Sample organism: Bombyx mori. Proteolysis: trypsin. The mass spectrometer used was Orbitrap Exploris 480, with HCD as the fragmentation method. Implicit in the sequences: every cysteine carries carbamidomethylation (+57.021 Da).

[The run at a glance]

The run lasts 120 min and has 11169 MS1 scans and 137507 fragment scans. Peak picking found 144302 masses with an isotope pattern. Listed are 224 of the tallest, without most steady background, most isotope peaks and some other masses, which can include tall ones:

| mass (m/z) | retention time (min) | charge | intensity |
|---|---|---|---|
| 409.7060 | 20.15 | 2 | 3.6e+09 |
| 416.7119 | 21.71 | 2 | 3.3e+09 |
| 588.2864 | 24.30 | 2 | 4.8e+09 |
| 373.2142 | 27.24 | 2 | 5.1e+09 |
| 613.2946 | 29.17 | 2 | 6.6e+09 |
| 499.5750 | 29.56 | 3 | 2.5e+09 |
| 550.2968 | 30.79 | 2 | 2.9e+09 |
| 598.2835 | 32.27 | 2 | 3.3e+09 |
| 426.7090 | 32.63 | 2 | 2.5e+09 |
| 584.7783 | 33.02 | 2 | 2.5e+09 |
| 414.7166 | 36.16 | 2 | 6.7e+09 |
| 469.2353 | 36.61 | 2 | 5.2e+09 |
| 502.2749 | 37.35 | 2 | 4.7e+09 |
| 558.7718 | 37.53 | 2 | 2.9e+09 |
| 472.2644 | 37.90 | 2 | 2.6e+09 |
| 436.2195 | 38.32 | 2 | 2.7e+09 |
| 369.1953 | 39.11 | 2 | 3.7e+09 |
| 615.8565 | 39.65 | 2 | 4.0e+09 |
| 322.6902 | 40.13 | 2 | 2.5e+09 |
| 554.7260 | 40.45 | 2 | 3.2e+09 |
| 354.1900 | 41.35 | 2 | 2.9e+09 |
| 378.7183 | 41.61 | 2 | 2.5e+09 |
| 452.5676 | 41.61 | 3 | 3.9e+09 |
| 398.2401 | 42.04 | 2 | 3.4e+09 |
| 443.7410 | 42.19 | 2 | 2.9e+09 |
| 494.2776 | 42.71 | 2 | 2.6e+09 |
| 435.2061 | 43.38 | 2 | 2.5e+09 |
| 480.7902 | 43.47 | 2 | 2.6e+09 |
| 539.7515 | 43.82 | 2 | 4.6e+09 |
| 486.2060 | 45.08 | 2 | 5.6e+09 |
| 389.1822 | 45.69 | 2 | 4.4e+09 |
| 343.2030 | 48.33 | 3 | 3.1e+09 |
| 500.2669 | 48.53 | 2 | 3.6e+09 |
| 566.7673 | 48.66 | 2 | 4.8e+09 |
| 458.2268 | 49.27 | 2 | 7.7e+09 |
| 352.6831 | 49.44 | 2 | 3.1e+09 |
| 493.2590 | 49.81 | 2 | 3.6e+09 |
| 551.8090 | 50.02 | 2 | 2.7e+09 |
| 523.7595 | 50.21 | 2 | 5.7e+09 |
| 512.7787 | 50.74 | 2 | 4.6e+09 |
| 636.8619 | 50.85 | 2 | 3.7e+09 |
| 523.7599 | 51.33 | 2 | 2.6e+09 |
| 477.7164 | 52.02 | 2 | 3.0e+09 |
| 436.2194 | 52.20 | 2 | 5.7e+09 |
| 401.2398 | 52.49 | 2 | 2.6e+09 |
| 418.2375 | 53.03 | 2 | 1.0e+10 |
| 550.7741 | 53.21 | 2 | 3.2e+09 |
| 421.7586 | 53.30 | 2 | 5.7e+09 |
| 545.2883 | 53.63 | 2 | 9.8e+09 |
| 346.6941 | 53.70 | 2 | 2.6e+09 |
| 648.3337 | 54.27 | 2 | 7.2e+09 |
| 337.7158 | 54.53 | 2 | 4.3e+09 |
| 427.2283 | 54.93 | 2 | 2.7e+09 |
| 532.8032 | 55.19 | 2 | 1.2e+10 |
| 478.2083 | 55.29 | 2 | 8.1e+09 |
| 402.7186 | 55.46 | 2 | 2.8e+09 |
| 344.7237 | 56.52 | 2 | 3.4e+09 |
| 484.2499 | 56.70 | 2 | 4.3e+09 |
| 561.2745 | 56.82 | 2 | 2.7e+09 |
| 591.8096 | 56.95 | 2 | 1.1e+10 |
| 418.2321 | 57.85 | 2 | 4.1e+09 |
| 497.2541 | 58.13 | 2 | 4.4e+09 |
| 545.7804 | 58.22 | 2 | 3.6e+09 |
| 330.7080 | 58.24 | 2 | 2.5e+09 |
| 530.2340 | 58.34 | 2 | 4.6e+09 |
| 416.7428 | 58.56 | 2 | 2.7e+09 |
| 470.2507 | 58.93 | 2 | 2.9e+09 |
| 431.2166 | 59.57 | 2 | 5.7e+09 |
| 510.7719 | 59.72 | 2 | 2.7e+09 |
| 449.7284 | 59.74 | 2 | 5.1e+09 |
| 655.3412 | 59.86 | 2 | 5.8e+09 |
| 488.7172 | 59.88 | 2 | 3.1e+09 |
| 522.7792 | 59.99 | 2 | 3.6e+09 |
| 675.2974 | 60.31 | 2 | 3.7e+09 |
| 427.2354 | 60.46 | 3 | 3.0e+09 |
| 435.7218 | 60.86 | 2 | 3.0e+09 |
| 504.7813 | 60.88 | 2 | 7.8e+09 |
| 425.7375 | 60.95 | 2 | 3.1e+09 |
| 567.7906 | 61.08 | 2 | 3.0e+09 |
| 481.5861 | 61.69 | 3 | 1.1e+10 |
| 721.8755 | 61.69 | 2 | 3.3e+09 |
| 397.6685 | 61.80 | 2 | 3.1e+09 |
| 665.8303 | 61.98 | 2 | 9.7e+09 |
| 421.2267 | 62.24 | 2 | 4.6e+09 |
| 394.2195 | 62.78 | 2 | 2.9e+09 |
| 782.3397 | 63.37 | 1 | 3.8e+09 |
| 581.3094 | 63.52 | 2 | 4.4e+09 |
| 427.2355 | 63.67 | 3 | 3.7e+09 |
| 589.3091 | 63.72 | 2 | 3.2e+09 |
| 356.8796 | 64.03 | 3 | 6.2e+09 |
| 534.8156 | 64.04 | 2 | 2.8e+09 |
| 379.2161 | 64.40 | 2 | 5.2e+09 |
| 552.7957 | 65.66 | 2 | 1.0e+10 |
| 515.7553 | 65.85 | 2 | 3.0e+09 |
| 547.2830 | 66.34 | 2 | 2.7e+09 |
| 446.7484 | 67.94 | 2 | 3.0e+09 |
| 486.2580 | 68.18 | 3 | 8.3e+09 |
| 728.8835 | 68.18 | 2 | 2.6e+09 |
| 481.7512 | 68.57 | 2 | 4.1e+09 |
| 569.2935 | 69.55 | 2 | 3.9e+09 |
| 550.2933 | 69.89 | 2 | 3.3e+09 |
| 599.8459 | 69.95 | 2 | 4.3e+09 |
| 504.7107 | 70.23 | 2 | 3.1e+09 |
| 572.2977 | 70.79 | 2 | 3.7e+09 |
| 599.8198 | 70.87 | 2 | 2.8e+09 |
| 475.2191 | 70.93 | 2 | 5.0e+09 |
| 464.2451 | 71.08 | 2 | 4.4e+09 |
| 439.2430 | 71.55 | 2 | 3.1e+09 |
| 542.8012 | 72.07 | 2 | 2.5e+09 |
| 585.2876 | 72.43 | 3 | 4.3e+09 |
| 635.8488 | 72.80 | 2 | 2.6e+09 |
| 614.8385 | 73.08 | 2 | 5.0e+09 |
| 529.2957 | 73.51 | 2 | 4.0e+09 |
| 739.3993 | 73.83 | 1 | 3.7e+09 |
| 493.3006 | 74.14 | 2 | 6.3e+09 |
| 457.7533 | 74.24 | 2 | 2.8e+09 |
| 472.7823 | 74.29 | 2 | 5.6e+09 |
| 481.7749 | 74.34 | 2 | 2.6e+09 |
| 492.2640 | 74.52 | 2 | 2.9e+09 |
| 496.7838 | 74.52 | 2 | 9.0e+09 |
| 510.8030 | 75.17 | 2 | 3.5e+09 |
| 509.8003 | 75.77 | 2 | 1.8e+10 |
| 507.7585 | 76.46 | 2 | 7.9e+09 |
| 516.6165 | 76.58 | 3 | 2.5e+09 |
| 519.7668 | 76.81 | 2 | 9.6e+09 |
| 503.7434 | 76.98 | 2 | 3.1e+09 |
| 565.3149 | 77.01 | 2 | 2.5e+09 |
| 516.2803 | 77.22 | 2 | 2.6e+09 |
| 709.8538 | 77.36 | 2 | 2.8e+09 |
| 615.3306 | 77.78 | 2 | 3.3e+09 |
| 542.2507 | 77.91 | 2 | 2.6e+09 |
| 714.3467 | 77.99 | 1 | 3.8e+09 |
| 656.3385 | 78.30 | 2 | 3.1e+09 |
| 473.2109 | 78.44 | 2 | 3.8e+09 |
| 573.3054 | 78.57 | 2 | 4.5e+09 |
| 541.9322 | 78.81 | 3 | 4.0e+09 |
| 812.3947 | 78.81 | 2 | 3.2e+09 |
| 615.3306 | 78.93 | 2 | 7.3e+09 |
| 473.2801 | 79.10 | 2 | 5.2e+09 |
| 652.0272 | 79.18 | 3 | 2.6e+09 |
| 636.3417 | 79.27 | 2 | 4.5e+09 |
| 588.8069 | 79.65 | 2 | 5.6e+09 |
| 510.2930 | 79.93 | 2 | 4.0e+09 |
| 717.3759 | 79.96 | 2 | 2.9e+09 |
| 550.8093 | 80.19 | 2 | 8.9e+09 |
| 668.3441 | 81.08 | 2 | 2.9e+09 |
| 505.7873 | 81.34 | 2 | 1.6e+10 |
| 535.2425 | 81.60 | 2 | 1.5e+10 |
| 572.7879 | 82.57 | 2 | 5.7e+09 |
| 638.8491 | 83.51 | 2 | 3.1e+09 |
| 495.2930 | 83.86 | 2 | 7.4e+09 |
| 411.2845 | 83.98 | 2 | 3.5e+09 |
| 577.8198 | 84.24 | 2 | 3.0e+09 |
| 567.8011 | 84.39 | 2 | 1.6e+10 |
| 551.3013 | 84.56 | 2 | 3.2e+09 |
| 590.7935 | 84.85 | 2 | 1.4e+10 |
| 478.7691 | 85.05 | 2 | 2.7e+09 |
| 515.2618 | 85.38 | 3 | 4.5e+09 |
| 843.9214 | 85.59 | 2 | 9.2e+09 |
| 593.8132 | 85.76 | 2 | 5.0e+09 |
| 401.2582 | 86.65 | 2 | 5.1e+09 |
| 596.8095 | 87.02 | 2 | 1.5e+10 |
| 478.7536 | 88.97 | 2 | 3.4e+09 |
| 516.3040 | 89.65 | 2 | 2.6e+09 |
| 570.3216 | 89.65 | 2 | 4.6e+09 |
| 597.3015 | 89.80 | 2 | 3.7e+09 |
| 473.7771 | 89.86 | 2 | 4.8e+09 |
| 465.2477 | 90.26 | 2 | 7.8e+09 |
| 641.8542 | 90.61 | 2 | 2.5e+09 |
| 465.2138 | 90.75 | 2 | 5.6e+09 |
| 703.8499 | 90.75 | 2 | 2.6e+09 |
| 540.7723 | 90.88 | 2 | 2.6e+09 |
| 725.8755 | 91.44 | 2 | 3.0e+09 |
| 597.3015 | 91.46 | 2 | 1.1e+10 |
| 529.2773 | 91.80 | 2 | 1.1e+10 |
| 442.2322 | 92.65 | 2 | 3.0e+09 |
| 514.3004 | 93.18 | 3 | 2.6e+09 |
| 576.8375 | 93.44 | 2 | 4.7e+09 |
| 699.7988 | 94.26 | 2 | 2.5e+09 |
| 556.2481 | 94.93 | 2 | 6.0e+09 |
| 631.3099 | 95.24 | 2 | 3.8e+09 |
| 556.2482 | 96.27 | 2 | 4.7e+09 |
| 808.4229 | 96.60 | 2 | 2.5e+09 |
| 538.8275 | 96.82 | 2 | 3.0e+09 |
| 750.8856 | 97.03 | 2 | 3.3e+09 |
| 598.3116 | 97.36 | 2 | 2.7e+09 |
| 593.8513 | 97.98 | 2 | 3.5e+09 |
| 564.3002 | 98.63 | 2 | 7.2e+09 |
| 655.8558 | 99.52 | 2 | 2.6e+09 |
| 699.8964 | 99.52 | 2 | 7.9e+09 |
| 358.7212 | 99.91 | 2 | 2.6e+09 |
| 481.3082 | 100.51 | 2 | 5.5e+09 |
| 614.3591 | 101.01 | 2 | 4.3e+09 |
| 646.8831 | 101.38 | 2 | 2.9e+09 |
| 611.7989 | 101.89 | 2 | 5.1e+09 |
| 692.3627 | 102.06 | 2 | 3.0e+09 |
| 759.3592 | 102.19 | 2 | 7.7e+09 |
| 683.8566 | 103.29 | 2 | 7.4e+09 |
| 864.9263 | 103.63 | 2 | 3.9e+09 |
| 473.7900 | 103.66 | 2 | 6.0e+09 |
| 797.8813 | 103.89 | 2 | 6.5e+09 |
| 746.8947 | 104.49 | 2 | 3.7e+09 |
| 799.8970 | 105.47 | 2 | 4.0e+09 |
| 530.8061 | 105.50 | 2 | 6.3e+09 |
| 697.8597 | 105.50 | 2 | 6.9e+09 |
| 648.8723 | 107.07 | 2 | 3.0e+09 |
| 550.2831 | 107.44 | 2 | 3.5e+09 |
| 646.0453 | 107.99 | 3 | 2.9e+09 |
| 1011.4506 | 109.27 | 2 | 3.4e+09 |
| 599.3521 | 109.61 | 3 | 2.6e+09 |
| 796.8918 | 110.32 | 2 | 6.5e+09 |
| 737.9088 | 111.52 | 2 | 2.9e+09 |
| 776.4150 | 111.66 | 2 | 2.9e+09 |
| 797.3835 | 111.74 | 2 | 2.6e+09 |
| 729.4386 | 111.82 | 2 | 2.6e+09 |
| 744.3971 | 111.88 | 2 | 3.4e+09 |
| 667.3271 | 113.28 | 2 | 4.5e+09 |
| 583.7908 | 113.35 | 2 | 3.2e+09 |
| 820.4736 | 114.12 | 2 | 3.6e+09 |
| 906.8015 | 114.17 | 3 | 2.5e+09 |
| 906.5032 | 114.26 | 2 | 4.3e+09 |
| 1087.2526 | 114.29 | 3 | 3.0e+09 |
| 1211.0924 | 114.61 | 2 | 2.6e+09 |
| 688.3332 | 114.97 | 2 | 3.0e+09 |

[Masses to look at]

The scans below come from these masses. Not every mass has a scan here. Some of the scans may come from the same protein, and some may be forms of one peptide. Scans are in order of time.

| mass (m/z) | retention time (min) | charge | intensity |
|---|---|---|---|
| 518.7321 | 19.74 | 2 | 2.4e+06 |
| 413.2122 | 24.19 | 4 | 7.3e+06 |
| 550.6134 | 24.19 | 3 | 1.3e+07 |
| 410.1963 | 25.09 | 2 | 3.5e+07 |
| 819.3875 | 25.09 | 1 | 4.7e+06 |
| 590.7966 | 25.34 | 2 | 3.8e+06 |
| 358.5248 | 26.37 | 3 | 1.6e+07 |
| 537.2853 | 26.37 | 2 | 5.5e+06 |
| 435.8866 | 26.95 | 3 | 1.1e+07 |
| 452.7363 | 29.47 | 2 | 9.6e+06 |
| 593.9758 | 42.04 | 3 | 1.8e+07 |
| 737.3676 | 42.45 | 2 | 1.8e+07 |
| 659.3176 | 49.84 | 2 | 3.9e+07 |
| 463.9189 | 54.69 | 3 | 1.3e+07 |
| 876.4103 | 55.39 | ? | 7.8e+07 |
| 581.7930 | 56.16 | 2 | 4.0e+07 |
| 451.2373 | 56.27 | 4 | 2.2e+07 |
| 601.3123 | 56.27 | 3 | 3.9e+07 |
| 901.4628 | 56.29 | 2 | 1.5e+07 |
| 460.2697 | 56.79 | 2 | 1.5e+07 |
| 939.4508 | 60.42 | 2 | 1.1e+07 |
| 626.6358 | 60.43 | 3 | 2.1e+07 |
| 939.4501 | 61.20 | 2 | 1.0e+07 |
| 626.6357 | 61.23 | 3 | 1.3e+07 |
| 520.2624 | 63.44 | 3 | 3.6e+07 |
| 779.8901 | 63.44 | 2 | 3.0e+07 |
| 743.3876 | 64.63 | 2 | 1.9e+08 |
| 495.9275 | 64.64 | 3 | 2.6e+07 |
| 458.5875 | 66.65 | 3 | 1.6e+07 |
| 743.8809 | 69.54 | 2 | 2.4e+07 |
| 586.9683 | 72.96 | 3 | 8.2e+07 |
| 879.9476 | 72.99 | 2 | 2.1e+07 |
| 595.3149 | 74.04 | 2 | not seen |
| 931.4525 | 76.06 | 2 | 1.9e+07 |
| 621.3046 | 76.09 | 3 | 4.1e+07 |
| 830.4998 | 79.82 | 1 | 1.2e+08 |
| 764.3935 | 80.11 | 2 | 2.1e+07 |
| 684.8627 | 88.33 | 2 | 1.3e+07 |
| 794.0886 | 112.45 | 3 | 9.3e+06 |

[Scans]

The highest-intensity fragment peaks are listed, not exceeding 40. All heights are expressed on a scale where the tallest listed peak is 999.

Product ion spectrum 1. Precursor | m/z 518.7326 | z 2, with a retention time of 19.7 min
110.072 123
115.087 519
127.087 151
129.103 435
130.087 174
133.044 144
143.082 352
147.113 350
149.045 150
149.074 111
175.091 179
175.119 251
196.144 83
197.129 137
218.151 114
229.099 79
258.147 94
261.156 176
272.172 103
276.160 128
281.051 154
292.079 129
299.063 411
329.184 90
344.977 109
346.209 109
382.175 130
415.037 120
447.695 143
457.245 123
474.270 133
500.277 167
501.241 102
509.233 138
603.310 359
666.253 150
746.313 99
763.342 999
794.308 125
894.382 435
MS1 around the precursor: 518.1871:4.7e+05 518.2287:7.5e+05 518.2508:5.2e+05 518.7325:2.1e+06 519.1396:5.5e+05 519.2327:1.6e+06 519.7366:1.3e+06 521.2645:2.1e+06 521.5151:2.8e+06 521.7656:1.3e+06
Peak identities: [(115.087, "a2"), (129.103, "y1-H2O"), (130.087, "y1-NH3"), (133.044, "immonium C(cam)"), (143.082, "b2"), (147.113, "y1"), (218.151, "y2"), (292.079, "MC internal"), (329.184, "y3-NH3"), (346.209, "y3"), (382.175, "y6 2+"), (447.695, "y7 2+"), (457.245, "y4-NH3"), (474.270, "y4"), (603.310, "y5"), (746.313, "y6-NH3"), (763.342, "y6"), (894.382, "y7")]
Best hit: AAMCEQQAK - 99%
Source protein: Tropomyosin-2 (Q1HPQ0)

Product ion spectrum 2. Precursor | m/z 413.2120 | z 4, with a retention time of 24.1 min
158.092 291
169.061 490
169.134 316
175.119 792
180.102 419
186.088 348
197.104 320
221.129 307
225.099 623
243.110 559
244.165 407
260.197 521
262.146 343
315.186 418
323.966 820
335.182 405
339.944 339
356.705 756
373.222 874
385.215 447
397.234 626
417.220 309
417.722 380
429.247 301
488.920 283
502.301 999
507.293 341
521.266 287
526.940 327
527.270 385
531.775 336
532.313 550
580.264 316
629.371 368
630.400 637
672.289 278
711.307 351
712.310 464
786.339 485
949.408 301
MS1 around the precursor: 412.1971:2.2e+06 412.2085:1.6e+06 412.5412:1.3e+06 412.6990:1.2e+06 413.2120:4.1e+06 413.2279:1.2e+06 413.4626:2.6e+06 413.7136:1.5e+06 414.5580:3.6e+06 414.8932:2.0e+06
Peak identities: [(158.092, "a2"), (169.061, "b2-NH3"), (186.088, "b2"), (260.197, "y2"), (397.234, "y6 2+"), (488.920, "y11 3+"), (502.301, "y4"), (526.940, "y12 3+"), (527.270, "y12 3+ isotope"), (630.400, "y5"), (711.307, "b6-NH3")]
Best hit: ANQREEEYKNQIK - 99%
Source protein: Tropomyosin-2 (Q1HPQ0)

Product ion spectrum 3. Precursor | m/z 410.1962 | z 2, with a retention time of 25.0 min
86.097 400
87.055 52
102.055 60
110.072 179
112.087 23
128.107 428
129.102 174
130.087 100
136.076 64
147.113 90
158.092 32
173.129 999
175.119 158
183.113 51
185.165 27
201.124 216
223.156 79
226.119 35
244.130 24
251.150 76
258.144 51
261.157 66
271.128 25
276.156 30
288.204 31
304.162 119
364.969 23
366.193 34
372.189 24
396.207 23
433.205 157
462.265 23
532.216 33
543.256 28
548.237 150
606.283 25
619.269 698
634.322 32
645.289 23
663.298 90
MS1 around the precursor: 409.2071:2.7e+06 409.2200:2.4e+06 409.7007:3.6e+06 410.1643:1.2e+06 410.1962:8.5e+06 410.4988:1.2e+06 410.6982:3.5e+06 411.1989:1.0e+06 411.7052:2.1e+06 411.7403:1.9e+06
Peak identities: [(86.097, "immonium L/I"), (102.055, "immonium E"), (112.087, "immonium R-NH3"), (158.092, "y1-NH3"), (173.129, "a2"), (175.119, "y1"), (183.113, "b2-H2O"), (201.124, "b2"), (304.162, "y2"), (433.205, "y3"), (548.237, "y4"), (619.269, "y5")]
Best hit: SLADEER - 99%
Source protein: Tropomyosin-2 (Q1HPQ0)

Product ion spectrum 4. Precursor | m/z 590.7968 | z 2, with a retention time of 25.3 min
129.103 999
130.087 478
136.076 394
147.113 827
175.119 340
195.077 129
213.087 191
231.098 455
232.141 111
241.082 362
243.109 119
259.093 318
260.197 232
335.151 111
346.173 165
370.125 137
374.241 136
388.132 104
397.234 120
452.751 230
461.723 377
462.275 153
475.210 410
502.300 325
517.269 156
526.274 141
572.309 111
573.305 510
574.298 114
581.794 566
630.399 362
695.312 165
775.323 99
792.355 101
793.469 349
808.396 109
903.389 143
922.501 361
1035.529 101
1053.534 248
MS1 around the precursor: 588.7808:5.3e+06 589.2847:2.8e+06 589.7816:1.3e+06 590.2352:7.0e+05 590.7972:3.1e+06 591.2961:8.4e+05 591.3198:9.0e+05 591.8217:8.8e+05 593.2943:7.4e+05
Against scan 2, this peptide measures about 469.24 Da lighter. The peaks in common include scan 2's y2, y4, y5 and y6 2+.
Peak identities: [(129.103, "y1-H2O"), (130.087, "y1-NH3"), (136.076, "immonium Y"), (147.113, "y1"), (231.098, "a2"), (241.082, "b2-H2O"), (243.109, "NQ internal"), (259.093, "b2"), (260.197, "y2"), (370.125, "b3-H2O"), (388.132, "b3"), (397.234, "y6 2+"), (452.751, "y7-H2O 2+"), (502.300, "y4"), (517.269, "y8-H2O 2+"), (526.274, "y8 2+"), (581.794, "parent-H2O 2+"), (630.399, "y5"), (775.323, "b6-H2O"), (903.389, "b7-H2O"), (922.501, "y7")]
Best hit: EEEYKNQIK - 99%
Source protein: Tropomyosin-2 (Q1HPQ0)

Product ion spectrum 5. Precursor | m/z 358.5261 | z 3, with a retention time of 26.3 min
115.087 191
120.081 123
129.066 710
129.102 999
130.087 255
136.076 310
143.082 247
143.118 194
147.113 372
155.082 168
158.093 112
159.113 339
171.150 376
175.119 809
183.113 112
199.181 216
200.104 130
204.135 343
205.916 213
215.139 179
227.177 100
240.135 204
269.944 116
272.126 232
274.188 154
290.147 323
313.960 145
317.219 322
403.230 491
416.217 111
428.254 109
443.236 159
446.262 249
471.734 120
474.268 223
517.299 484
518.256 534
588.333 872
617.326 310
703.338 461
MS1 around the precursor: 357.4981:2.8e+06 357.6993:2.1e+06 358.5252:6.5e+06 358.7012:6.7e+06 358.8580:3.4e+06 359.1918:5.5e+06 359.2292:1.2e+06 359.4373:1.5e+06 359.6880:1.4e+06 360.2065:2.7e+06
Peak identities: [(158.093, "y1-NH3"), (175.119, "y1"), (215.139, "a2"), (290.147, "y2"), (403.230, "y3"), (416.217, "y7 2+"), (471.734, "y8-H2O 2+"), (474.268, "y4"), (703.338, "y6")]
Best hit: LEKDNALDR - 99%
Source protein: Tropomyosin-2 (Q1HPQ0)

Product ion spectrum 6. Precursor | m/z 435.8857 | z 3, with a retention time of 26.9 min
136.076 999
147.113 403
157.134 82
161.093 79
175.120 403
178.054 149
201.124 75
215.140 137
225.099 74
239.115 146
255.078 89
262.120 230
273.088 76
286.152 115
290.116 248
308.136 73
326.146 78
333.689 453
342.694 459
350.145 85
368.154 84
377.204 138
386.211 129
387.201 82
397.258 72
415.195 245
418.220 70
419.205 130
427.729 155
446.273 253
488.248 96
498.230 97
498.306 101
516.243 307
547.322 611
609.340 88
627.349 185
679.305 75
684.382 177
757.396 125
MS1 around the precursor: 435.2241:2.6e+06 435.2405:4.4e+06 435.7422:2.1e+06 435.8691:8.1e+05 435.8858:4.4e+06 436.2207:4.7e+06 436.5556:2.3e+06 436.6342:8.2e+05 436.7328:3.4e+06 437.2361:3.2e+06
Peak identities: [(136.076, "immonium Y"), (147.113, "y1"), (286.152, "b2"), (387.201, "a3"), (397.258, "y3"), (415.195, "b3"), (488.248, "a4"), (498.230, "b4-H2O"), (498.306, "y4"), (516.243, "b4"), (609.340, "y5-H2O"), (627.349, "y5"), (679.305, "b5")]
Best hit: REETYETHLK - 99%
Source protein: a variant or close relative of Tropomyosin-2 (Q1HPQ0)

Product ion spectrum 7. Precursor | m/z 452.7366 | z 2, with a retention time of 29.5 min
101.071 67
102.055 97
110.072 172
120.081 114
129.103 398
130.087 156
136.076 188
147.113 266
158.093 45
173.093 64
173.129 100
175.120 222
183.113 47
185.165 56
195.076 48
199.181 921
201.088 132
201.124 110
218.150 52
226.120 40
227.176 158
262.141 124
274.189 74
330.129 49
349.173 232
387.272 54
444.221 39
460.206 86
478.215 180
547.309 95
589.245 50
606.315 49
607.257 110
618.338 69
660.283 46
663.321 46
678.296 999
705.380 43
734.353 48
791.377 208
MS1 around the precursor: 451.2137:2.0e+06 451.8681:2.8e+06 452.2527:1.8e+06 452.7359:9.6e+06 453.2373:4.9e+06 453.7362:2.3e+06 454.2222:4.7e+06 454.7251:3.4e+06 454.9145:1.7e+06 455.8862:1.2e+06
Peak identities: [(102.055, "immonium E"), (129.103, "y1-H2O"), (130.087, "y1-NH3"), (147.113, "y1"), (173.093, "AE-CO internal"), (199.181, "a2"), (201.088, "AE internal"), (227.176, "b2"), (262.141, "y2"), (330.129, "AEE internal"), (349.173, "y3"), (444.221, "parent-NH3 2+"), (460.206, "y4-H2O"), (478.215, "y4"), (589.245, "y5-H2O"), (607.257, "y5"), (660.283, "y6-H2O"), (678.296, "y6"), (791.377, "y7")]
Best hit: LIAEESDK - 99%
Source protein: a variant or close relative of Tropomyosin-2 (Q1HPQ0)

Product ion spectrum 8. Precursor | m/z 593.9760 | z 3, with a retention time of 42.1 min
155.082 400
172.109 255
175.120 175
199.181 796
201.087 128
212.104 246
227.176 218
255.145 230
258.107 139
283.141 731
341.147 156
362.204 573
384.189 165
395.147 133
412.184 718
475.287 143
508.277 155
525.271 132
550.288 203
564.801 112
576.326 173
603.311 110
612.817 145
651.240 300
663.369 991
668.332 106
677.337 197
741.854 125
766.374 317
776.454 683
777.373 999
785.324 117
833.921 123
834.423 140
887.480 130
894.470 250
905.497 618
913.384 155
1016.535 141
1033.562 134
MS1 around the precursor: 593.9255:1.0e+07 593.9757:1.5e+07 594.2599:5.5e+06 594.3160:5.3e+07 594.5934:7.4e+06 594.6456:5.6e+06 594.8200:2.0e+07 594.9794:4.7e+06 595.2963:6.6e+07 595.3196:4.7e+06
Peak identities: [(175.120, "y1"), (199.181, "a2"), (227.176, "b2"), (603.311, "y5"), (612.817, "y10 2+"), (668.332, "y11-H2O 2+"), (677.337, "y11 2+"), (741.854, "y12 2+"), (766.374, "y6"), (777.373, "y13 2+"), (833.921, "y14 2+"), (834.423, "y14 2+ isotope"), (894.470, "y7")]
Best hit: LIAEESDKKYEEVAR - 99%
Source protein: a variant or close relative of Tropomyosin-2 (Q1HPQ0)

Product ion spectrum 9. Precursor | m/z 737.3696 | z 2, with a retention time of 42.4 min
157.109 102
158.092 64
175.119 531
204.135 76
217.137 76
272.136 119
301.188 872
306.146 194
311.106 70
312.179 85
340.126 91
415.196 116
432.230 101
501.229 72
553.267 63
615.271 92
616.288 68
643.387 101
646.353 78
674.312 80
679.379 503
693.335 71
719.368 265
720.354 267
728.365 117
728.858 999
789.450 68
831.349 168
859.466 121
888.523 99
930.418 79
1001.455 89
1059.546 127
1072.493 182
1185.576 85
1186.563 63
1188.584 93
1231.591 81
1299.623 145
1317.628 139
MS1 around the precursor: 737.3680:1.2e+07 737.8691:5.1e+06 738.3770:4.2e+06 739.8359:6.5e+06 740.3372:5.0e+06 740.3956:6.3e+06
Peak identities: [(157.109, "y1-H2O"), (158.092, "y1-NH3"), (175.119, "y1"), (272.136, "y2-NH3"), (415.196, "b3"), (501.229, "b9 2+"), (615.271, "b5"), (643.387, "y6"), (728.365, "parent-H2O 2+"), (728.858, "parent-NH3 2+"), (831.349, "b7"), (859.466, "y8"), (930.418, "b8"), (1001.455, "b9"), (1059.546, "y10"), (1072.493, "b10"), (1185.576, "b11"), (1188.584, "y11"), (1299.623, "b12"), (1317.628, "y12")]
Best hit: REEAESEVAALNR - 99%
Source protein: a variant or close relative of Tropomyosin-2 (Q1HPQ0)

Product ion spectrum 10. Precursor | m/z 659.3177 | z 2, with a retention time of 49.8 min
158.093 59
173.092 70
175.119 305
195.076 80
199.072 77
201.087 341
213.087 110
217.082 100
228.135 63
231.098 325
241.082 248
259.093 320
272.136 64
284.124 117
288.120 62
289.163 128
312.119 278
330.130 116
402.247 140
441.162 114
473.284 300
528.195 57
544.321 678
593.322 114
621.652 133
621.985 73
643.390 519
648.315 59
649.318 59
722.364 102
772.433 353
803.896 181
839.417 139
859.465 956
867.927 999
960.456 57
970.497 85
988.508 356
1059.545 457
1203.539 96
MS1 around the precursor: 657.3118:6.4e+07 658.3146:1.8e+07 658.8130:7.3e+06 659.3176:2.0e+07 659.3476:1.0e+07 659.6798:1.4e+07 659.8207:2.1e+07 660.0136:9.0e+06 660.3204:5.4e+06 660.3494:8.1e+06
Compared with scan 9, this peptide measures about 156.10 Da lighter. The peaks in common include that scan's y1, y6, y8 and y10. Moved by the same mass: scan 9's b3 to 259.093 (b2 here).
Peak identities: [(158.093, "y1-NH3"), (173.092, "EA-CO internal"), (175.119, "y1"), (199.072, "ES-H2O internal"), (201.087, "EA internal"), (217.082, "ES internal"), (228.135, "LN internal"), (231.098, "a2"), (241.082, "b2-H2O"), (259.093, "b2"), (272.136, "y2-NH3"), (288.120, "AES internal"), (289.163, "y2"), (312.119, "b3-H2O"), (330.130, "b3"), (402.247, "y3"), (441.162, "b4-H2O"), (473.284, "y4"), (528.195, "b5-H2O"), (544.321, "y5"), (643.390, "y6"), (772.433, "y7"), (859.465, "y8"), (970.497, "y9-H2O"), (988.508, "y9"), (1059.545, "y10")]
Best hit: EEAESEVAALNR - 99%
Source protein: a variant or close relative of Tropomyosin-2 (Q1HPQ0)

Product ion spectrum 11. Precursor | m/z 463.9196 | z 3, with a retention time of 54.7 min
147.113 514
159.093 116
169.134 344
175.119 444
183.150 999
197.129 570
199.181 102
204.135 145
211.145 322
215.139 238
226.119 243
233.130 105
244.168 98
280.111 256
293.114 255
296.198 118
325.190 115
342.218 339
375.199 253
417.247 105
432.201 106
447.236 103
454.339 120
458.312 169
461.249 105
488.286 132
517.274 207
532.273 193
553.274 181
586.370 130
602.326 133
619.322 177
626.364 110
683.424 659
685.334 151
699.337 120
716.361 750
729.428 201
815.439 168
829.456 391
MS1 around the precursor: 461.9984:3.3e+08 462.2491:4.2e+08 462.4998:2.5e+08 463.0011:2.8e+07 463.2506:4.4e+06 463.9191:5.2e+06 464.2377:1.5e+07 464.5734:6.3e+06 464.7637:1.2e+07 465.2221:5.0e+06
Peak identities: [(175.119, "y1"), (417.247, "y3"), (454.339, "b4"), (532.273, "y4")]
Best hit: KLVLM(+15.99)EQDLER - 90%
Source protein: a variant or close relative of Tropomyosin-2 (Q1HPQ0)

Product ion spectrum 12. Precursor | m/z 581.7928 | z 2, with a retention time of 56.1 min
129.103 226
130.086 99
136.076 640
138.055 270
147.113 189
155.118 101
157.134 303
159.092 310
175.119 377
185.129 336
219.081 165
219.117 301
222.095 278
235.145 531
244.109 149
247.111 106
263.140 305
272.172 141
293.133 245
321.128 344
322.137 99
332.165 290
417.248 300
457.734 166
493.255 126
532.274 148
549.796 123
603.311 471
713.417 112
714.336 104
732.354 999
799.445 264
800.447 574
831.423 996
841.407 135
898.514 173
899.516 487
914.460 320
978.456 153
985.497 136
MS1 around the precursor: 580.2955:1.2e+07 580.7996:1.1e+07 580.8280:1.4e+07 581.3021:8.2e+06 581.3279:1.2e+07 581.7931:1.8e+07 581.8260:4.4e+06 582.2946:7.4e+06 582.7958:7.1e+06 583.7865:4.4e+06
Peak identities: [(157.134, "a2"), (175.119, "y1"), (185.129, "b2"), (332.165, "b3"), (417.248, "y3"), (532.274, "y4"), (549.796, "parent-CH4SO 2+"), (603.311, "y5"), (732.354, "y6"), (831.423, "y7"), (841.407, "b8-H2O"), (914.460, "y8-CH4SO"), (978.456, "y8"), (985.497, "y9-CH4SO")]
Best hit: LAM(+15.99)VEADLER - 99%
Source protein: Tropomyosin-2 (Q1HPQ0)

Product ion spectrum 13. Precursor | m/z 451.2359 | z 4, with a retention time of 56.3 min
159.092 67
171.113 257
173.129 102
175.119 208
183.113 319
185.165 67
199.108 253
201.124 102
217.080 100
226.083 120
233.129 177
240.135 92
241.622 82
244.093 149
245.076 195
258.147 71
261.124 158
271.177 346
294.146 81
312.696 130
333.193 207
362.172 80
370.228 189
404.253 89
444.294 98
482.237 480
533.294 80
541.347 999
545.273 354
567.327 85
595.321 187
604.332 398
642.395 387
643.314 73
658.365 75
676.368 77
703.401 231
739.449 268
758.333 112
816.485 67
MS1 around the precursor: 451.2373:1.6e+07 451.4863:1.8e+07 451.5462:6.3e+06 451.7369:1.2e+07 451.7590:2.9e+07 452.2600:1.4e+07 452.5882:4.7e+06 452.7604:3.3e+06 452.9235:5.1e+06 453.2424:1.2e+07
Peak identities: [(201.124, "a2"), (241.622, "b4-H2O 2+"), (258.147, "y2-H2O"), (404.253, "y3"), (482.237, "b4-H2O"), (533.294, "y4"), (595.321, "b5-H2O"), (604.332, "y5"), (703.401, "y6"), (816.485, "y7")]
Best hit: EVDRLEDELVAEKEK - 90%
Source protein: Tropomyosin-2 (Q1HPQ0)

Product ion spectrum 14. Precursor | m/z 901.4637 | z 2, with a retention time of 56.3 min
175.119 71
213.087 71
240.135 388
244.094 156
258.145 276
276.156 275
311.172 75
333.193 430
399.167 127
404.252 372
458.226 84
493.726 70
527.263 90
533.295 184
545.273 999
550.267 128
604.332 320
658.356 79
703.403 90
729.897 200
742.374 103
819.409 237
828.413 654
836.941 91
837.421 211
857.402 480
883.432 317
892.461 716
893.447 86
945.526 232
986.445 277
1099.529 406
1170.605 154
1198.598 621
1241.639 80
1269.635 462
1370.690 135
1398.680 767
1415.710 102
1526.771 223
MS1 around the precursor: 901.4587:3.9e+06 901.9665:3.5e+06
The same neutral mass as scan 13, in a different charge state and at about the same time. Recurring here: that scan's y3, y4, y5 and y6.
Peak identities: [(258.145, "y2-H2O"), (276.156, "y2"), (404.252, "y3"), (458.226, "AEKE internal"), (493.726, "b8 2+"), (533.295, "y4"), (550.267, "b9 2+"), (604.332, "y5"), (703.403, "y6"), (729.897, "y12 2+"), (742.374, "b6"), (819.409, "b14-H2O 2+"), (828.413, "b14 2+"), (836.941, "y14 2+"), (857.402, "b7"), (892.461, "parent-H2O 2+"), (945.526, "y8"), (986.445, "b8"), (1099.529, "b9"), (1170.605, "a10"), (1198.598, "b10"), (1241.639, "a11"), (1269.635, "b11"), (1370.690, "a12"), (1398.680, "b12"), (1526.771, "b13")]
Best hit: EVDRLEDELVAEKEK - 99%
Source protein: Tropomyosin-2 (Q1HPQ0)

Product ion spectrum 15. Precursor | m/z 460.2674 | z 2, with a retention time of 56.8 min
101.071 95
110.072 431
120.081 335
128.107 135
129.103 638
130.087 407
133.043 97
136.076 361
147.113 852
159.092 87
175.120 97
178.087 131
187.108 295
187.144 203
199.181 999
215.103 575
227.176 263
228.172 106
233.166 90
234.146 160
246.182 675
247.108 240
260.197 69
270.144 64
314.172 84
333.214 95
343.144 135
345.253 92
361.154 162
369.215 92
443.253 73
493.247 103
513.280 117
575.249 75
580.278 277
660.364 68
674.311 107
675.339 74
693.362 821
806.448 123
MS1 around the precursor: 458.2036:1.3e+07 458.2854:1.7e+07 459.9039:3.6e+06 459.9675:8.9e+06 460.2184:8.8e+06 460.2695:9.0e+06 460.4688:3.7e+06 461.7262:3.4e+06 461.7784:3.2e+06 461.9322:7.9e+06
Peak identities: [(129.103, "y1-H2O"), (130.087, "y1-NH3"), (133.043, "immonium C(cam)"), (147.113, "y1"), (187.108, "VS internal"), (199.181, "a2"), (227.176, "b2"), (234.146, "y2"), (333.214, "y3"), (343.144, "LSC-H2O internal"), (361.154, "LSC internal"), (493.247, "y4"), (580.278, "y5"), (693.362, "y6"), (806.448, "y7")]
Best hit: LILSCVSK - 99%
Source protein: Dolichol-phosphate mannosyltransferase subunit 1 (733008, Q1HPN8)

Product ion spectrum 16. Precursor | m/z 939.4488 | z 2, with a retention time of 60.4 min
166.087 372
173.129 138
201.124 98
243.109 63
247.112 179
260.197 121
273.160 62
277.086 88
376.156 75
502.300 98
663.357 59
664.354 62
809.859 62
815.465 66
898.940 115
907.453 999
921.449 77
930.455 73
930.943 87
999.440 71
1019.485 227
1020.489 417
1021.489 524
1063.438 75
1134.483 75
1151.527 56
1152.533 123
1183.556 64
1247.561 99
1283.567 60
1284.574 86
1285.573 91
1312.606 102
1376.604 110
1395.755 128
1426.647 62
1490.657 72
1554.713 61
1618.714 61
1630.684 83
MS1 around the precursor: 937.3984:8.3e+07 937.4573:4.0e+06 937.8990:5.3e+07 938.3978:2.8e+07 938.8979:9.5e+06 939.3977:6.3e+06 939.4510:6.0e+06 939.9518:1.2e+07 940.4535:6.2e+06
Peak identities: [(173.129, "a2"), (201.124, "b2"), (260.197, "y2"), (502.300, "y4"), (809.859, "b14 2+"), (815.465, "y7"), (907.453, "parent-CH4SO 2+"), (930.455, "parent-H2O 2+"), (930.943, "parent-NH3 2+"), (999.440, "b9-CH4SO"), (1063.438, "b9"), (1134.483, "b10"), (1183.556, "b11-CH4SO"), (1247.561, "b11"), (1312.606, "b12-CH4SO"), (1376.604, "b12"), (1426.647, "b13-CH4SO"), (1490.657, "b13"), (1554.713, "b14-CH4SO"), (1618.714, "b14")]
Best hit: SLADEERM(+15.99)DALENQLK - 90%
Source protein: Tropomyosin-2 (Q1HPQ0)

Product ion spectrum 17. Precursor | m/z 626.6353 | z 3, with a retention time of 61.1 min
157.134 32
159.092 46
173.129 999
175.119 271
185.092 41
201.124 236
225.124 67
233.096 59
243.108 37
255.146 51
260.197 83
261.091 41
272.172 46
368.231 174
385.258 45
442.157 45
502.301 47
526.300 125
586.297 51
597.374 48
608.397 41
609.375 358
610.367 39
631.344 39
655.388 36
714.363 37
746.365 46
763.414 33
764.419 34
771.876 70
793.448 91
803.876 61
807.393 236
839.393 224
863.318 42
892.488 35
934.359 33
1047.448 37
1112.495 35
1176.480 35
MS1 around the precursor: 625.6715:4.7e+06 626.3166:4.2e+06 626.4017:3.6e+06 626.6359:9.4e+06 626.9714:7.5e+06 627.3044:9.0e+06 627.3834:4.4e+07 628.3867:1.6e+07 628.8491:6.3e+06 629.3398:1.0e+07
Same neutral mass as scan 16, at another charge. The peaks in common include that scan's b2, y2 and y4.
Peak identities: [(173.129, "a2"), (201.124, "b2"), (243.108, "NQ internal"), (260.197, "y2"), (502.301, "y4"), (631.344, "y5"), (714.363, "y12-CH4SO 2+"), (746.365, "y12 2+"), (771.876, "y13-CH4SO 2+"), (803.876, "y13 2+"), (807.393, "y14-CH4SO 2+"), (839.393, "y14 2+")]
Best hit: SLADEERM(+15.99)DALENQLK - 90%
Source protein: Tropomyosin-2 (Q1HPQ0)

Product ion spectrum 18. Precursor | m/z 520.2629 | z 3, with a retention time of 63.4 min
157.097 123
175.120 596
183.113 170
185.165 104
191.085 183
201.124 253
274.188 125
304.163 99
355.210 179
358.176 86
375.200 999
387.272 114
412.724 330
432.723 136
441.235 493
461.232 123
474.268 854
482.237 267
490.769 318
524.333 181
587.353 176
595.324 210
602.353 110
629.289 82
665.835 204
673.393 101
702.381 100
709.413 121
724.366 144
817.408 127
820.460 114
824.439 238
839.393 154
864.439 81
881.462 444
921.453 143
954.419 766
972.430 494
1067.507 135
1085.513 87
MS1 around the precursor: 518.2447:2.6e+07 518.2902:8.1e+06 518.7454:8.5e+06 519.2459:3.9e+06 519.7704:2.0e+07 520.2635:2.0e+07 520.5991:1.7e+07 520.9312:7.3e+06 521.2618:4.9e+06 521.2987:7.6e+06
Peak identities: [(175.120, "y1"), (201.124, "a2"), (304.163, "y2"), (358.176, "y3-NH3"), (375.200, "y3"), (474.268, "y4"), (482.237, "b4-H2O"), (587.353, "y5"), (595.324, "b5-H2O"), (665.835, "y11 2+"), (702.381, "y6"), (724.366, "b6-H2O"), (817.408, "y7"), (839.393, "b7-H2O"), (954.419, "b8-H2O"), (972.430, "b8"), (1067.507, "b9-H2O"), (1085.513, "b9")]
Best hit: EVDRLEDDLVAER - 99%
Source protein: a variant or close relative of Tropomyosin-2 (Q1HPQ0)

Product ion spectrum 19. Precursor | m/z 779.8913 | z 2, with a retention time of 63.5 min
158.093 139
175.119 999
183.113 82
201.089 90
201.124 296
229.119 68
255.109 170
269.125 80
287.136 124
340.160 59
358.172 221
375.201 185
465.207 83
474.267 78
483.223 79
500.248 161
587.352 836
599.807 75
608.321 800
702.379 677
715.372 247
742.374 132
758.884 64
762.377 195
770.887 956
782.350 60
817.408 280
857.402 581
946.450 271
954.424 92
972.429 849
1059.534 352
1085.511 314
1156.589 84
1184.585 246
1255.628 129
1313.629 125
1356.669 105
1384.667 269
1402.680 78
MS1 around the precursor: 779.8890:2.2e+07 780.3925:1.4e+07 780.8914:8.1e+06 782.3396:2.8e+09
The same neutral mass as scan 18, in a different charge state and at about the same time. The peaks in common include scan 18's b8, b9, y1, y3, y4, y5, y6 and y7.
Peak identities: [(158.093, "y1-NH3"), (175.119, "y1"), (201.089, "AE internal"), (201.124, "a2"), (229.119, "b2"), (287.136, "y2-NH3"), (358.172, "y3-NH3"), (375.201, "y3"), (474.267, "y4"), (483.223, "b4-NH3"), (500.248, "b4"), (587.352, "y5"), (599.807, "y10-NH3 2+"), (608.321, "y10 2+"), (702.379, "y6"), (715.372, "y12 2+"), (742.374, "b6"), (770.887, "parent-H2O 2+"), (817.408, "y7"), (857.402, "b7"), (946.450, "y8"), (954.424, "b8-H2O"), (972.429, "b8"), (1059.534, "y9"), (1085.511, "b9"), (1156.589, "a10"), (1184.585, "b10"), (1255.628, "b11"), (1313.629, "y11-NH3"), (1356.669, "a12"), (1384.667, "b12")]
Best hit: EVDRLEDDLVAER - 99%
Source protein: a variant or close relative of Tropomyosin-2 (Q1HPQ0)

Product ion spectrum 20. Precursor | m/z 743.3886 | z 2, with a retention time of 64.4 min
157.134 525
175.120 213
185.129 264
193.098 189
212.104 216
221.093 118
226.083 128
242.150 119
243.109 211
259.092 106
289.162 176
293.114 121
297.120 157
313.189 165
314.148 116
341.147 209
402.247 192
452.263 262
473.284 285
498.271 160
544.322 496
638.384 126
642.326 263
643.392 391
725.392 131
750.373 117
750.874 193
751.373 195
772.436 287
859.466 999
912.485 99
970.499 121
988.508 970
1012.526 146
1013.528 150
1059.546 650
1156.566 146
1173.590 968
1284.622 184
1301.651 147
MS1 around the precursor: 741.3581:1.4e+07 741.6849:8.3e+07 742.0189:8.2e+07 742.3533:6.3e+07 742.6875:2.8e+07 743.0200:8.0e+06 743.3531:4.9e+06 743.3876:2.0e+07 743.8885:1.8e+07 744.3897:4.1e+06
Peak identities: [(157.134, "a2"), (175.120, "y1"), (185.129, "b2"), (242.150, "LQ internal"), (243.109, "QN internal"), (289.162, "y2"), (313.189, "b3"), (314.148, "QNA internal"), (402.247, "y3"), (473.284, "y4"), (498.271, "b5"), (544.322, "y5"), (642.326, "y12-H2O 2+"), (643.392, "y6"), (772.436, "y7"), (859.466, "y8"), (970.499, "y9-H2O"), (988.508, "y9"), (1059.546, "y10"), (1156.566, "y11-NH3"), (1173.590, "y11"), (1284.622, "y12-NH3"), (1301.651, "y12")]
Best hit: ALQNAESEVAALNR - 99%
Source protein: Tropomyosin-2 (Q1HPQ0)

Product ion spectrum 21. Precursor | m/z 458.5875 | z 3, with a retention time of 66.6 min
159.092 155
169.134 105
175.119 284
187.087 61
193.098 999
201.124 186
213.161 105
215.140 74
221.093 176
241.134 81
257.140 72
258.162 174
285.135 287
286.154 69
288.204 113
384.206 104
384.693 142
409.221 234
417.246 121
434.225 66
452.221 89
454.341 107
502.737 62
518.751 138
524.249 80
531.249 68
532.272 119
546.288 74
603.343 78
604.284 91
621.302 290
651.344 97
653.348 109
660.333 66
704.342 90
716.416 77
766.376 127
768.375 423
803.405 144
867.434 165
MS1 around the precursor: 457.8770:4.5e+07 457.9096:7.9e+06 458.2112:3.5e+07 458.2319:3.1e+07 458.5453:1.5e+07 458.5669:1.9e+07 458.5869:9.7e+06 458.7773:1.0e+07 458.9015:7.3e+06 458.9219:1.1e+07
Against scan 11, this peptide measures about 16.00 Da lighter. The peaks in common include scan 11's b4, y1, y3 and y4.
Peak identities: [(175.119, "y1"), (286.154, "y2-H2O"), (417.246, "y3"), (454.341, "b4"), (532.272, "y4"), (660.333, "y5")]
Best hit: KLVLMEQDLER - 90%
Source protein: a variant or close relative of Tropomyosin-2 (Q1HPQ0)

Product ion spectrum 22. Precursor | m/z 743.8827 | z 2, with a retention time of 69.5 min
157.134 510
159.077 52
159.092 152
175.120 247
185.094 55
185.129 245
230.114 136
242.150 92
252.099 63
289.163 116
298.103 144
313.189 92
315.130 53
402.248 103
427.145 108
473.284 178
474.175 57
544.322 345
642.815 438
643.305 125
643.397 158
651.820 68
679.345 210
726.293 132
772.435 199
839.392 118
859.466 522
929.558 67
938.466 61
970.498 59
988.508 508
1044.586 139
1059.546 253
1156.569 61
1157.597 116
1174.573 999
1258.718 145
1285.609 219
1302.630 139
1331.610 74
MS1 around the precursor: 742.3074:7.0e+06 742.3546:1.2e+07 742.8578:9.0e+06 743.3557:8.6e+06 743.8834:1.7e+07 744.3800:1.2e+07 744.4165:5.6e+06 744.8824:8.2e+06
Relative to scan 20, this peptide measures about 0.99 Da heavier. The peaks in common include that scan's y3, y4, y5, y6, y7, y8, y9 and y10. Shifted by that mass: scan 20's y11 to 1174.573, y12 to 1302.630.
Peak identities: [(157.134, "a2"), (175.120, "y1"), (185.129, "b2"), (242.150, "LQ internal"), (289.163, "y2"), (313.189, "b3"), (315.130, "QN(+0.98)A internal"), (402.248, "y3"), (473.284, "y4"), (544.322, "y5"), (642.815, "y12-H2O 2+"), (643.305, "y12-NH3 2+"), (643.397, "y6"), (651.820, "y12 2+"), (772.435, "y7"), (859.466, "y8"), (970.498, "y9-H2O"), (988.508, "y9"), (1059.546, "y10"), (1156.569, "y11-H2O"), (1174.573, "y11"), (1285.609, "y12-NH3"), (1302.630, "y12")]
Best hit: ALQN(+0.98)AESEVAALNR - 99%
Source protein: Tropomyosin-2 (Q1HPQ0)

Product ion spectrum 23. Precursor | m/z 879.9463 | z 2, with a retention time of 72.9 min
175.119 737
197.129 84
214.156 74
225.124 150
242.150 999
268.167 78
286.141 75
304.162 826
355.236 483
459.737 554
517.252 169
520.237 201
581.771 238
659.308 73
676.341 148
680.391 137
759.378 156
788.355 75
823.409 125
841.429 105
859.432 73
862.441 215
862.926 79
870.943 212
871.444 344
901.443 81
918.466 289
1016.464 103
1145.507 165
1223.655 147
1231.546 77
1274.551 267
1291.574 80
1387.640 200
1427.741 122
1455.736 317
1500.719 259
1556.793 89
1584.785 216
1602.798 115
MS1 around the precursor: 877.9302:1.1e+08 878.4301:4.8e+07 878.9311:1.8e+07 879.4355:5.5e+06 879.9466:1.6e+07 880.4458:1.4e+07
Peak identities: [(175.119, "y1"), (214.156, "a2"), (225.124, "b2-NH3"), (242.150, "b2"), (304.162, "y2"), (355.236, "b3"), (459.737, "y7 2+"), (517.252, "y8 2+"), (520.237, "y4"), (581.771, "y9 2+"), (659.308, "y5-NH3"), (676.341, "y5"), (759.378, "y12 2+"), (788.355, "y6-NH3"), (823.409, "y13 2+"), (841.429, "b7"), (870.943, "parent-H2O 2+"), (871.444, "parent-NH3 2+"), (901.443, "y7-NH3"), (918.466, "y7"), (1016.464, "y8-NH3"), (1145.507, "y9-NH3"), (1274.551, "y10-NH3"), (1291.574, "y10"), (1387.640, "y11-NH3"), (1427.741, "a12"), (1455.736, "b12"), (1500.719, "y12-NH3"), (1556.793, "a13"), (1584.785, "b13")]
Best hit: IQLLEEDLERSEER - 99%
Source protein: Tropomyosin-2 (Q1HPQ0)

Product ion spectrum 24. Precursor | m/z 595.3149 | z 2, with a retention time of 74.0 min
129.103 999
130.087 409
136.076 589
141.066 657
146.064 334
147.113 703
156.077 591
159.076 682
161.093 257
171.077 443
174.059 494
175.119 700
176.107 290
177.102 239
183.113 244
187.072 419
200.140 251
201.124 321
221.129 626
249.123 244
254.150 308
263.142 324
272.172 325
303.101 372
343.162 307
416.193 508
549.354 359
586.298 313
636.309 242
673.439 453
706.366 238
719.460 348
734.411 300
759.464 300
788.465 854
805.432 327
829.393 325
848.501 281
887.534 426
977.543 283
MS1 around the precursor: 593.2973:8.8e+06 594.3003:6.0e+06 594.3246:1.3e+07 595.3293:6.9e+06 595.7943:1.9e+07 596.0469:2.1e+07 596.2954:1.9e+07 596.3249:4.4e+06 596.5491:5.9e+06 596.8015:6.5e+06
Peak identities: [(146.064, "a1"), (174.059, "b1"), (175.119, "y1"), (303.101, "b2"), (673.439, "y6"), (788.465, "y7"), (887.534, "y8")]
Best hit: (+42.01)-MEVDSGLIKR - 99%
Source protein: Dolichol-phosphate mannosyltransferase subunit 1 (733008, Q1HPN8)
Likely co-fragmented peptide: GETFVHTNELQM(+15.99)EEAVKVFR (4+, m/z 595.80): b2 187.072, y4 549.354, y6 719.460, y7 848.501, y8 977.543

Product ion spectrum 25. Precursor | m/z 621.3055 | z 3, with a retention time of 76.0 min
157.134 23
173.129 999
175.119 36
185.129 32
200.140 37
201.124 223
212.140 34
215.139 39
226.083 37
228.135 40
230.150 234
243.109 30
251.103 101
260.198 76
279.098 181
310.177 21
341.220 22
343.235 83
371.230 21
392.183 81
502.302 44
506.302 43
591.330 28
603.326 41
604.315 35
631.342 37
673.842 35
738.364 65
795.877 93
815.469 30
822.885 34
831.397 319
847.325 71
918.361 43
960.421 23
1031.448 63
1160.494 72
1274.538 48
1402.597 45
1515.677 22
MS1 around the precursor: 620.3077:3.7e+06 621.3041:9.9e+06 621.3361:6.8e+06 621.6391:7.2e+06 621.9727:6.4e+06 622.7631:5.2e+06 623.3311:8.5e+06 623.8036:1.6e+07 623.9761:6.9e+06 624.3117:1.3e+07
Against scan 16, the neutral mass is about 15.99 Da lighter. Shared peaks include scan 16's b2, y2, y4 and y7.
Peak identities: [(157.134, "LA-CO internal"), (173.129, "a2"), (185.129, "LA internal"), (201.124, "b2"), (243.109, "NQ internal"), (260.198, "y2"), (371.230, "y3-NH3"), (392.183, "b7-H2O 2+"), (502.302, "y4"), (631.342, "y5"), (673.842, "y11 2+"), (738.364, "y12 2+"), (795.877, "y13 2+"), (815.469, "y7"), (822.885, "y14-NH3 2+"), (831.397, "y14 2+")]
Best hit: SLADEERMDALENQLK - 99%
Source protein: Tropomyosin-2 (Q1HPQ0)

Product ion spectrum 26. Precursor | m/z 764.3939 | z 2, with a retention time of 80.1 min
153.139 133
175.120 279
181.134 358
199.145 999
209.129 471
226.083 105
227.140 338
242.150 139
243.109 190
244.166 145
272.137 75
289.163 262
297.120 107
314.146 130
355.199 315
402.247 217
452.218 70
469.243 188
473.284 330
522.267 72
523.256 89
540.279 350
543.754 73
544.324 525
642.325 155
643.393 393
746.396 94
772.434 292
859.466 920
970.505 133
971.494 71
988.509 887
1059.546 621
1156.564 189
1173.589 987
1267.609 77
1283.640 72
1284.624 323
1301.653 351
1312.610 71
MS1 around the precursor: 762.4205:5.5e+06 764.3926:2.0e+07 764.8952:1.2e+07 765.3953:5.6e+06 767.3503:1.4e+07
Against scan 20, this peptide measures about 42.01 Da heavier. The peaks in common include that scan's y5, y6, y7, y8, y9, y10, y11 and y12. Shifted by that mass: scan 20's b2 to 227.140, b3 to 355.199, b5 to 540.279.
Peak identities: [(175.120, "y1"), (199.145, "a2"), (209.129, "b2-H2O"), (227.140, "b2"), (242.150, "LQ internal"), (243.109, "QN internal"), (272.137, "y2-NH3"), (289.163, "y2"), (314.146, "QNA internal"), (355.199, "b3"), (402.247, "y3"), (452.218, "b4-NH3"), (469.243, "b4"), (473.284, "y4"), (522.267, "b5-H2O"), (523.256, "b5-NH3"), (540.279, "b5"), (544.324, "y5"), (642.325, "y12-H2O 2+"), (643.393, "y6"), (772.434, "y7"), (859.466, "y8"), (970.505, "y9-H2O"), (988.509, "y9"), (1059.546, "y10"), (1156.564, "y11-NH3"), (1173.589, "y11"), (1283.640, "y12-H2O"), (1284.624, "y12-NH3"), (1301.653, "y12")]
Best hit: (+42.01)-ALQNAESEVAALNR - 60%
Source protein: Tropomyosin-2 (Q1HPQ0), if the peptide is right

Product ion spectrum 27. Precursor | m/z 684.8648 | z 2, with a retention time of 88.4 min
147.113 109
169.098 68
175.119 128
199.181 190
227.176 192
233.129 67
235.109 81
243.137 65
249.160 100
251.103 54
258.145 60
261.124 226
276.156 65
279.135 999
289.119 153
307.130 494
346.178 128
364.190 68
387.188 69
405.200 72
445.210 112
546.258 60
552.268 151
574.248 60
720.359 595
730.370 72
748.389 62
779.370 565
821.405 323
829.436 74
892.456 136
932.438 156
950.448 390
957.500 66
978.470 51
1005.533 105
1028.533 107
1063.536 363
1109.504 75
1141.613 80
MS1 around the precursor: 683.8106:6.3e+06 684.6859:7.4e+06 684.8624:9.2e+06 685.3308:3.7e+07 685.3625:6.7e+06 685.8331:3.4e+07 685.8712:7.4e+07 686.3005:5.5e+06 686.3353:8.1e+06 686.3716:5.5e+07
Peak identities: [(175.119, "y1"), (251.103, "b2"), (346.178, "b3-H2O"), (364.190, "b3"), (779.370, "y6"), (892.456, "y7"), (1005.533, "y8")]
Best hit: YSILLPTYNER - 99%
Source protein: Dolichol-phosphate mannosyltransferase subunit 1 (733008, Q1HPN8)
Likely co-fragmented peptide: IIIAQVNVNMPR (2+, m/z 684.40): b2 227.176, y6 730.370, y7 829.436, y8 957.500, y9 1028.533, y10 1141.613

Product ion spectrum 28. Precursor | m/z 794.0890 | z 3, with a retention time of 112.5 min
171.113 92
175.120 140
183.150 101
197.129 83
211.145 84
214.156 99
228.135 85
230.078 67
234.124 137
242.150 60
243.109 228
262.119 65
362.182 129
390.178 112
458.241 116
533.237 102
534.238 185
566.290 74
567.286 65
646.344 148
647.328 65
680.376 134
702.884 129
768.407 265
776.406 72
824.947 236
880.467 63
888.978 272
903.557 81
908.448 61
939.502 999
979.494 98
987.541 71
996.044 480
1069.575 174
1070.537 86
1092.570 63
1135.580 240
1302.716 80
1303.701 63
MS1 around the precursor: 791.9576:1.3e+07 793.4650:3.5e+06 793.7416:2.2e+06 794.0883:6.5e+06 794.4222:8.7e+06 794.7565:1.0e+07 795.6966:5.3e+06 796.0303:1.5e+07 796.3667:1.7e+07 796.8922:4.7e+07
Peak identities: [(175.120, "y1"), (214.156, "QL-CO internal"), (234.124, "NF-CO internal"), (242.150, "QL internal"), (243.109, "b3"), (262.119, "NF internal"), (362.182, "a4"), (390.178, "b4"), (567.286, "y5"), (646.344, "y12 2+"), (680.376, "y6"), (702.884, "y13 2+"), (768.407, "y14 2+"), (824.947, "y15 2+"), (880.467, "y16-NH3 2+"), (888.978, "y16 2+"), (939.502, "y17 2+"), (996.044, "y18 2+"), (1069.575, "y19 2+"), (1135.580, "y11")]
Best hit: GANFLTQLMLRPGVSDLTGSFR - 99%
Source protein: Dolichol-phosphate mannosyltransferase subunit 1 (733008, Q1HPN8)

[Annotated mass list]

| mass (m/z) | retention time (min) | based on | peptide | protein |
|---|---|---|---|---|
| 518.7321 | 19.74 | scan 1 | AAMCEQQAK | Tropomyosin-2 (Q1HPQ0) |
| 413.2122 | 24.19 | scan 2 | ANQREEEYKNQIK | Tropomyosin-2 (Q1HPQ0) |
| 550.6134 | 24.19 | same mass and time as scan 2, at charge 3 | ANQREEEYKNQIK | Tropomyosin-2 (Q1HPQ0) |
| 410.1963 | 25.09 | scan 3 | SLADEER | Tropomyosin-2 (Q1HPQ0) |
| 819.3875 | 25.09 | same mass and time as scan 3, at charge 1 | SLADEER | Tropomyosin-2 (Q1HPQ0) |
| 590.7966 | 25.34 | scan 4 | EEEYKNQIK | Tropomyosin-2 (Q1HPQ0) |
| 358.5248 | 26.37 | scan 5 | LEKDNALDR | Tropomyosin-2 (Q1HPQ0) |
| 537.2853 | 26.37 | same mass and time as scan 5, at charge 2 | LEKDNALDR | Tropomyosin-2 (Q1HPQ0) |
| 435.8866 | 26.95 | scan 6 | REETYETHLK | a variant or close relative of Tropomyosin-2 (Q1HPQ0) |
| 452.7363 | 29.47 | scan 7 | LIAEESDK | a variant or close relative of Tropomyosin-2 (Q1HPQ0) |
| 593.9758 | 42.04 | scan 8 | LIAEESDKKYEEVAR | a variant or close relative of Tropomyosin-2 (Q1HPQ0) |
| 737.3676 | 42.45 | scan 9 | REEAESEVAALNR | a variant or close relative of Tropomyosin-2 (Q1HPQ0) |
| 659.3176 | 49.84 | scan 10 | EEAESEVAALNR | a variant or close relative of Tropomyosin-2 (Q1HPQ0) |
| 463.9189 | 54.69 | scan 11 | KLVLM(+15.99)EQDLER | a variant or close relative of Tropomyosin-2 (Q1HPQ0) |
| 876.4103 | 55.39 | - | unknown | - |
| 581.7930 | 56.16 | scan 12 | LAM(+15.99)VEADLER | Tropomyosin-2 (Q1HPQ0) |
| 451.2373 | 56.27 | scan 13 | EVDRLEDELVAEKEK | Tropomyosin-2 (Q1HPQ0) |
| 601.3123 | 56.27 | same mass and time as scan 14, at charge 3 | EVDRLEDELVAEKEK | Tropomyosin-2 (Q1HPQ0) |
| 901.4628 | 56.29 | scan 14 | EVDRLEDELVAEKEK | Tropomyosin-2 (Q1HPQ0) |
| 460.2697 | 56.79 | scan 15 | LILSCVSK | Dolichol-phosphate mannosyltransferase subunit 1 (Q1HPN8) |
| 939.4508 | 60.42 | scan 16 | SLADEERM(+15.99)DALENQLK | Tropomyosin-2 (Q1HPQ0) |
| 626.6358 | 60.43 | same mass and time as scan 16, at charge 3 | SLADEERM(+15.99)DALENQLK | Tropomyosin-2 (Q1HPQ0) |
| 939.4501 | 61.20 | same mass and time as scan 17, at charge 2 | SLADEERM(+15.99)DALENQLK | Tropomyosin-2 (Q1HPQ0) |
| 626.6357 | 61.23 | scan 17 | SLADEERM(+15.99)DALENQLK | Tropomyosin-2 (Q1HPQ0) |
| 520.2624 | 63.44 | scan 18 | EVDRLEDDLVAER | a variant or close relative of Tropomyosin-2 (Q1HPQ0) |
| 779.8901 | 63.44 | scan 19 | EVDRLEDDLVAER | a variant or close relative of Tropomyosin-2 (Q1HPQ0) |
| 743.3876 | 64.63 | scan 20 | ALQNAESEVAALNR | Tropomyosin-2 (Q1HPQ0) |
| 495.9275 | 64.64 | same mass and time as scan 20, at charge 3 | ALQNAESEVAALNR | Tropomyosin-2 (Q1HPQ0) |
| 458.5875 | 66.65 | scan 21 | KLVLMEQDLER | a variant or close relative of Tropomyosin-2 (Q1HPQ0) |
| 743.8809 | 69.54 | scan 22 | ALQN(+0.98)AESEVAALNR | Tropomyosin-2 (Q1HPQ0) |
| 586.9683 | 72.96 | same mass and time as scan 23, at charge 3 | IQLLEEDLERSEER | Tropomyosin-2 (Q1HPQ0) |
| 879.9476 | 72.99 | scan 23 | IQLLEEDLERSEER | Tropomyosin-2 (Q1HPQ0) |
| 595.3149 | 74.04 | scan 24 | (+42.01)-MEVDSGLIKR | Dolichol-phosphate mannosyltransferase subunit 1 (Q1HPN8) |
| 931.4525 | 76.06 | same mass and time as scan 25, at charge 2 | SLADEERMDALENQLK | Tropomyosin-2 (Q1HPQ0) |
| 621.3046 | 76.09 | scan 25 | SLADEERMDALENQLK | Tropomyosin-2 (Q1HPQ0) |
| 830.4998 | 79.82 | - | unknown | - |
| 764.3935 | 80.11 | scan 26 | (+42.01)-ALQNAESEVAALNR (uncertain) | Tropomyosin-2 (Q1HPQ0), if the peptide is right |
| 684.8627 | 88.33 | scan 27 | YSILLPTYNER | Dolichol-phosphate mannosyltransferase subunit 1 (Q1HPN8) |
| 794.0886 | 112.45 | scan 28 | GANFLTQLMLRPGVSDLTGSFR | Dolichol-phosphate mannosyltransferase subunit 1 (Q1HPN8) |

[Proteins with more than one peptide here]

- Scans 1, 2, 3, 4, 5, 6, 7, 8, 9, 10, 11, 12, 13, 14, 16, 17, 18, 19, 20, 21, 22, 23 and 25: 17 peptides of Tropomyosin-2 (Q1HPQ0) or of its close relatives. Scan 26 may belong here too.
- Scans 15, 24, 27 and 28: 4 peptides of Dolichol-phosphate mannosyltransferase subunit 1 (733008, Q1HPN8). These scans cover residues 1-10, 13-23, 153-174 and 184-191 of its 246 residues.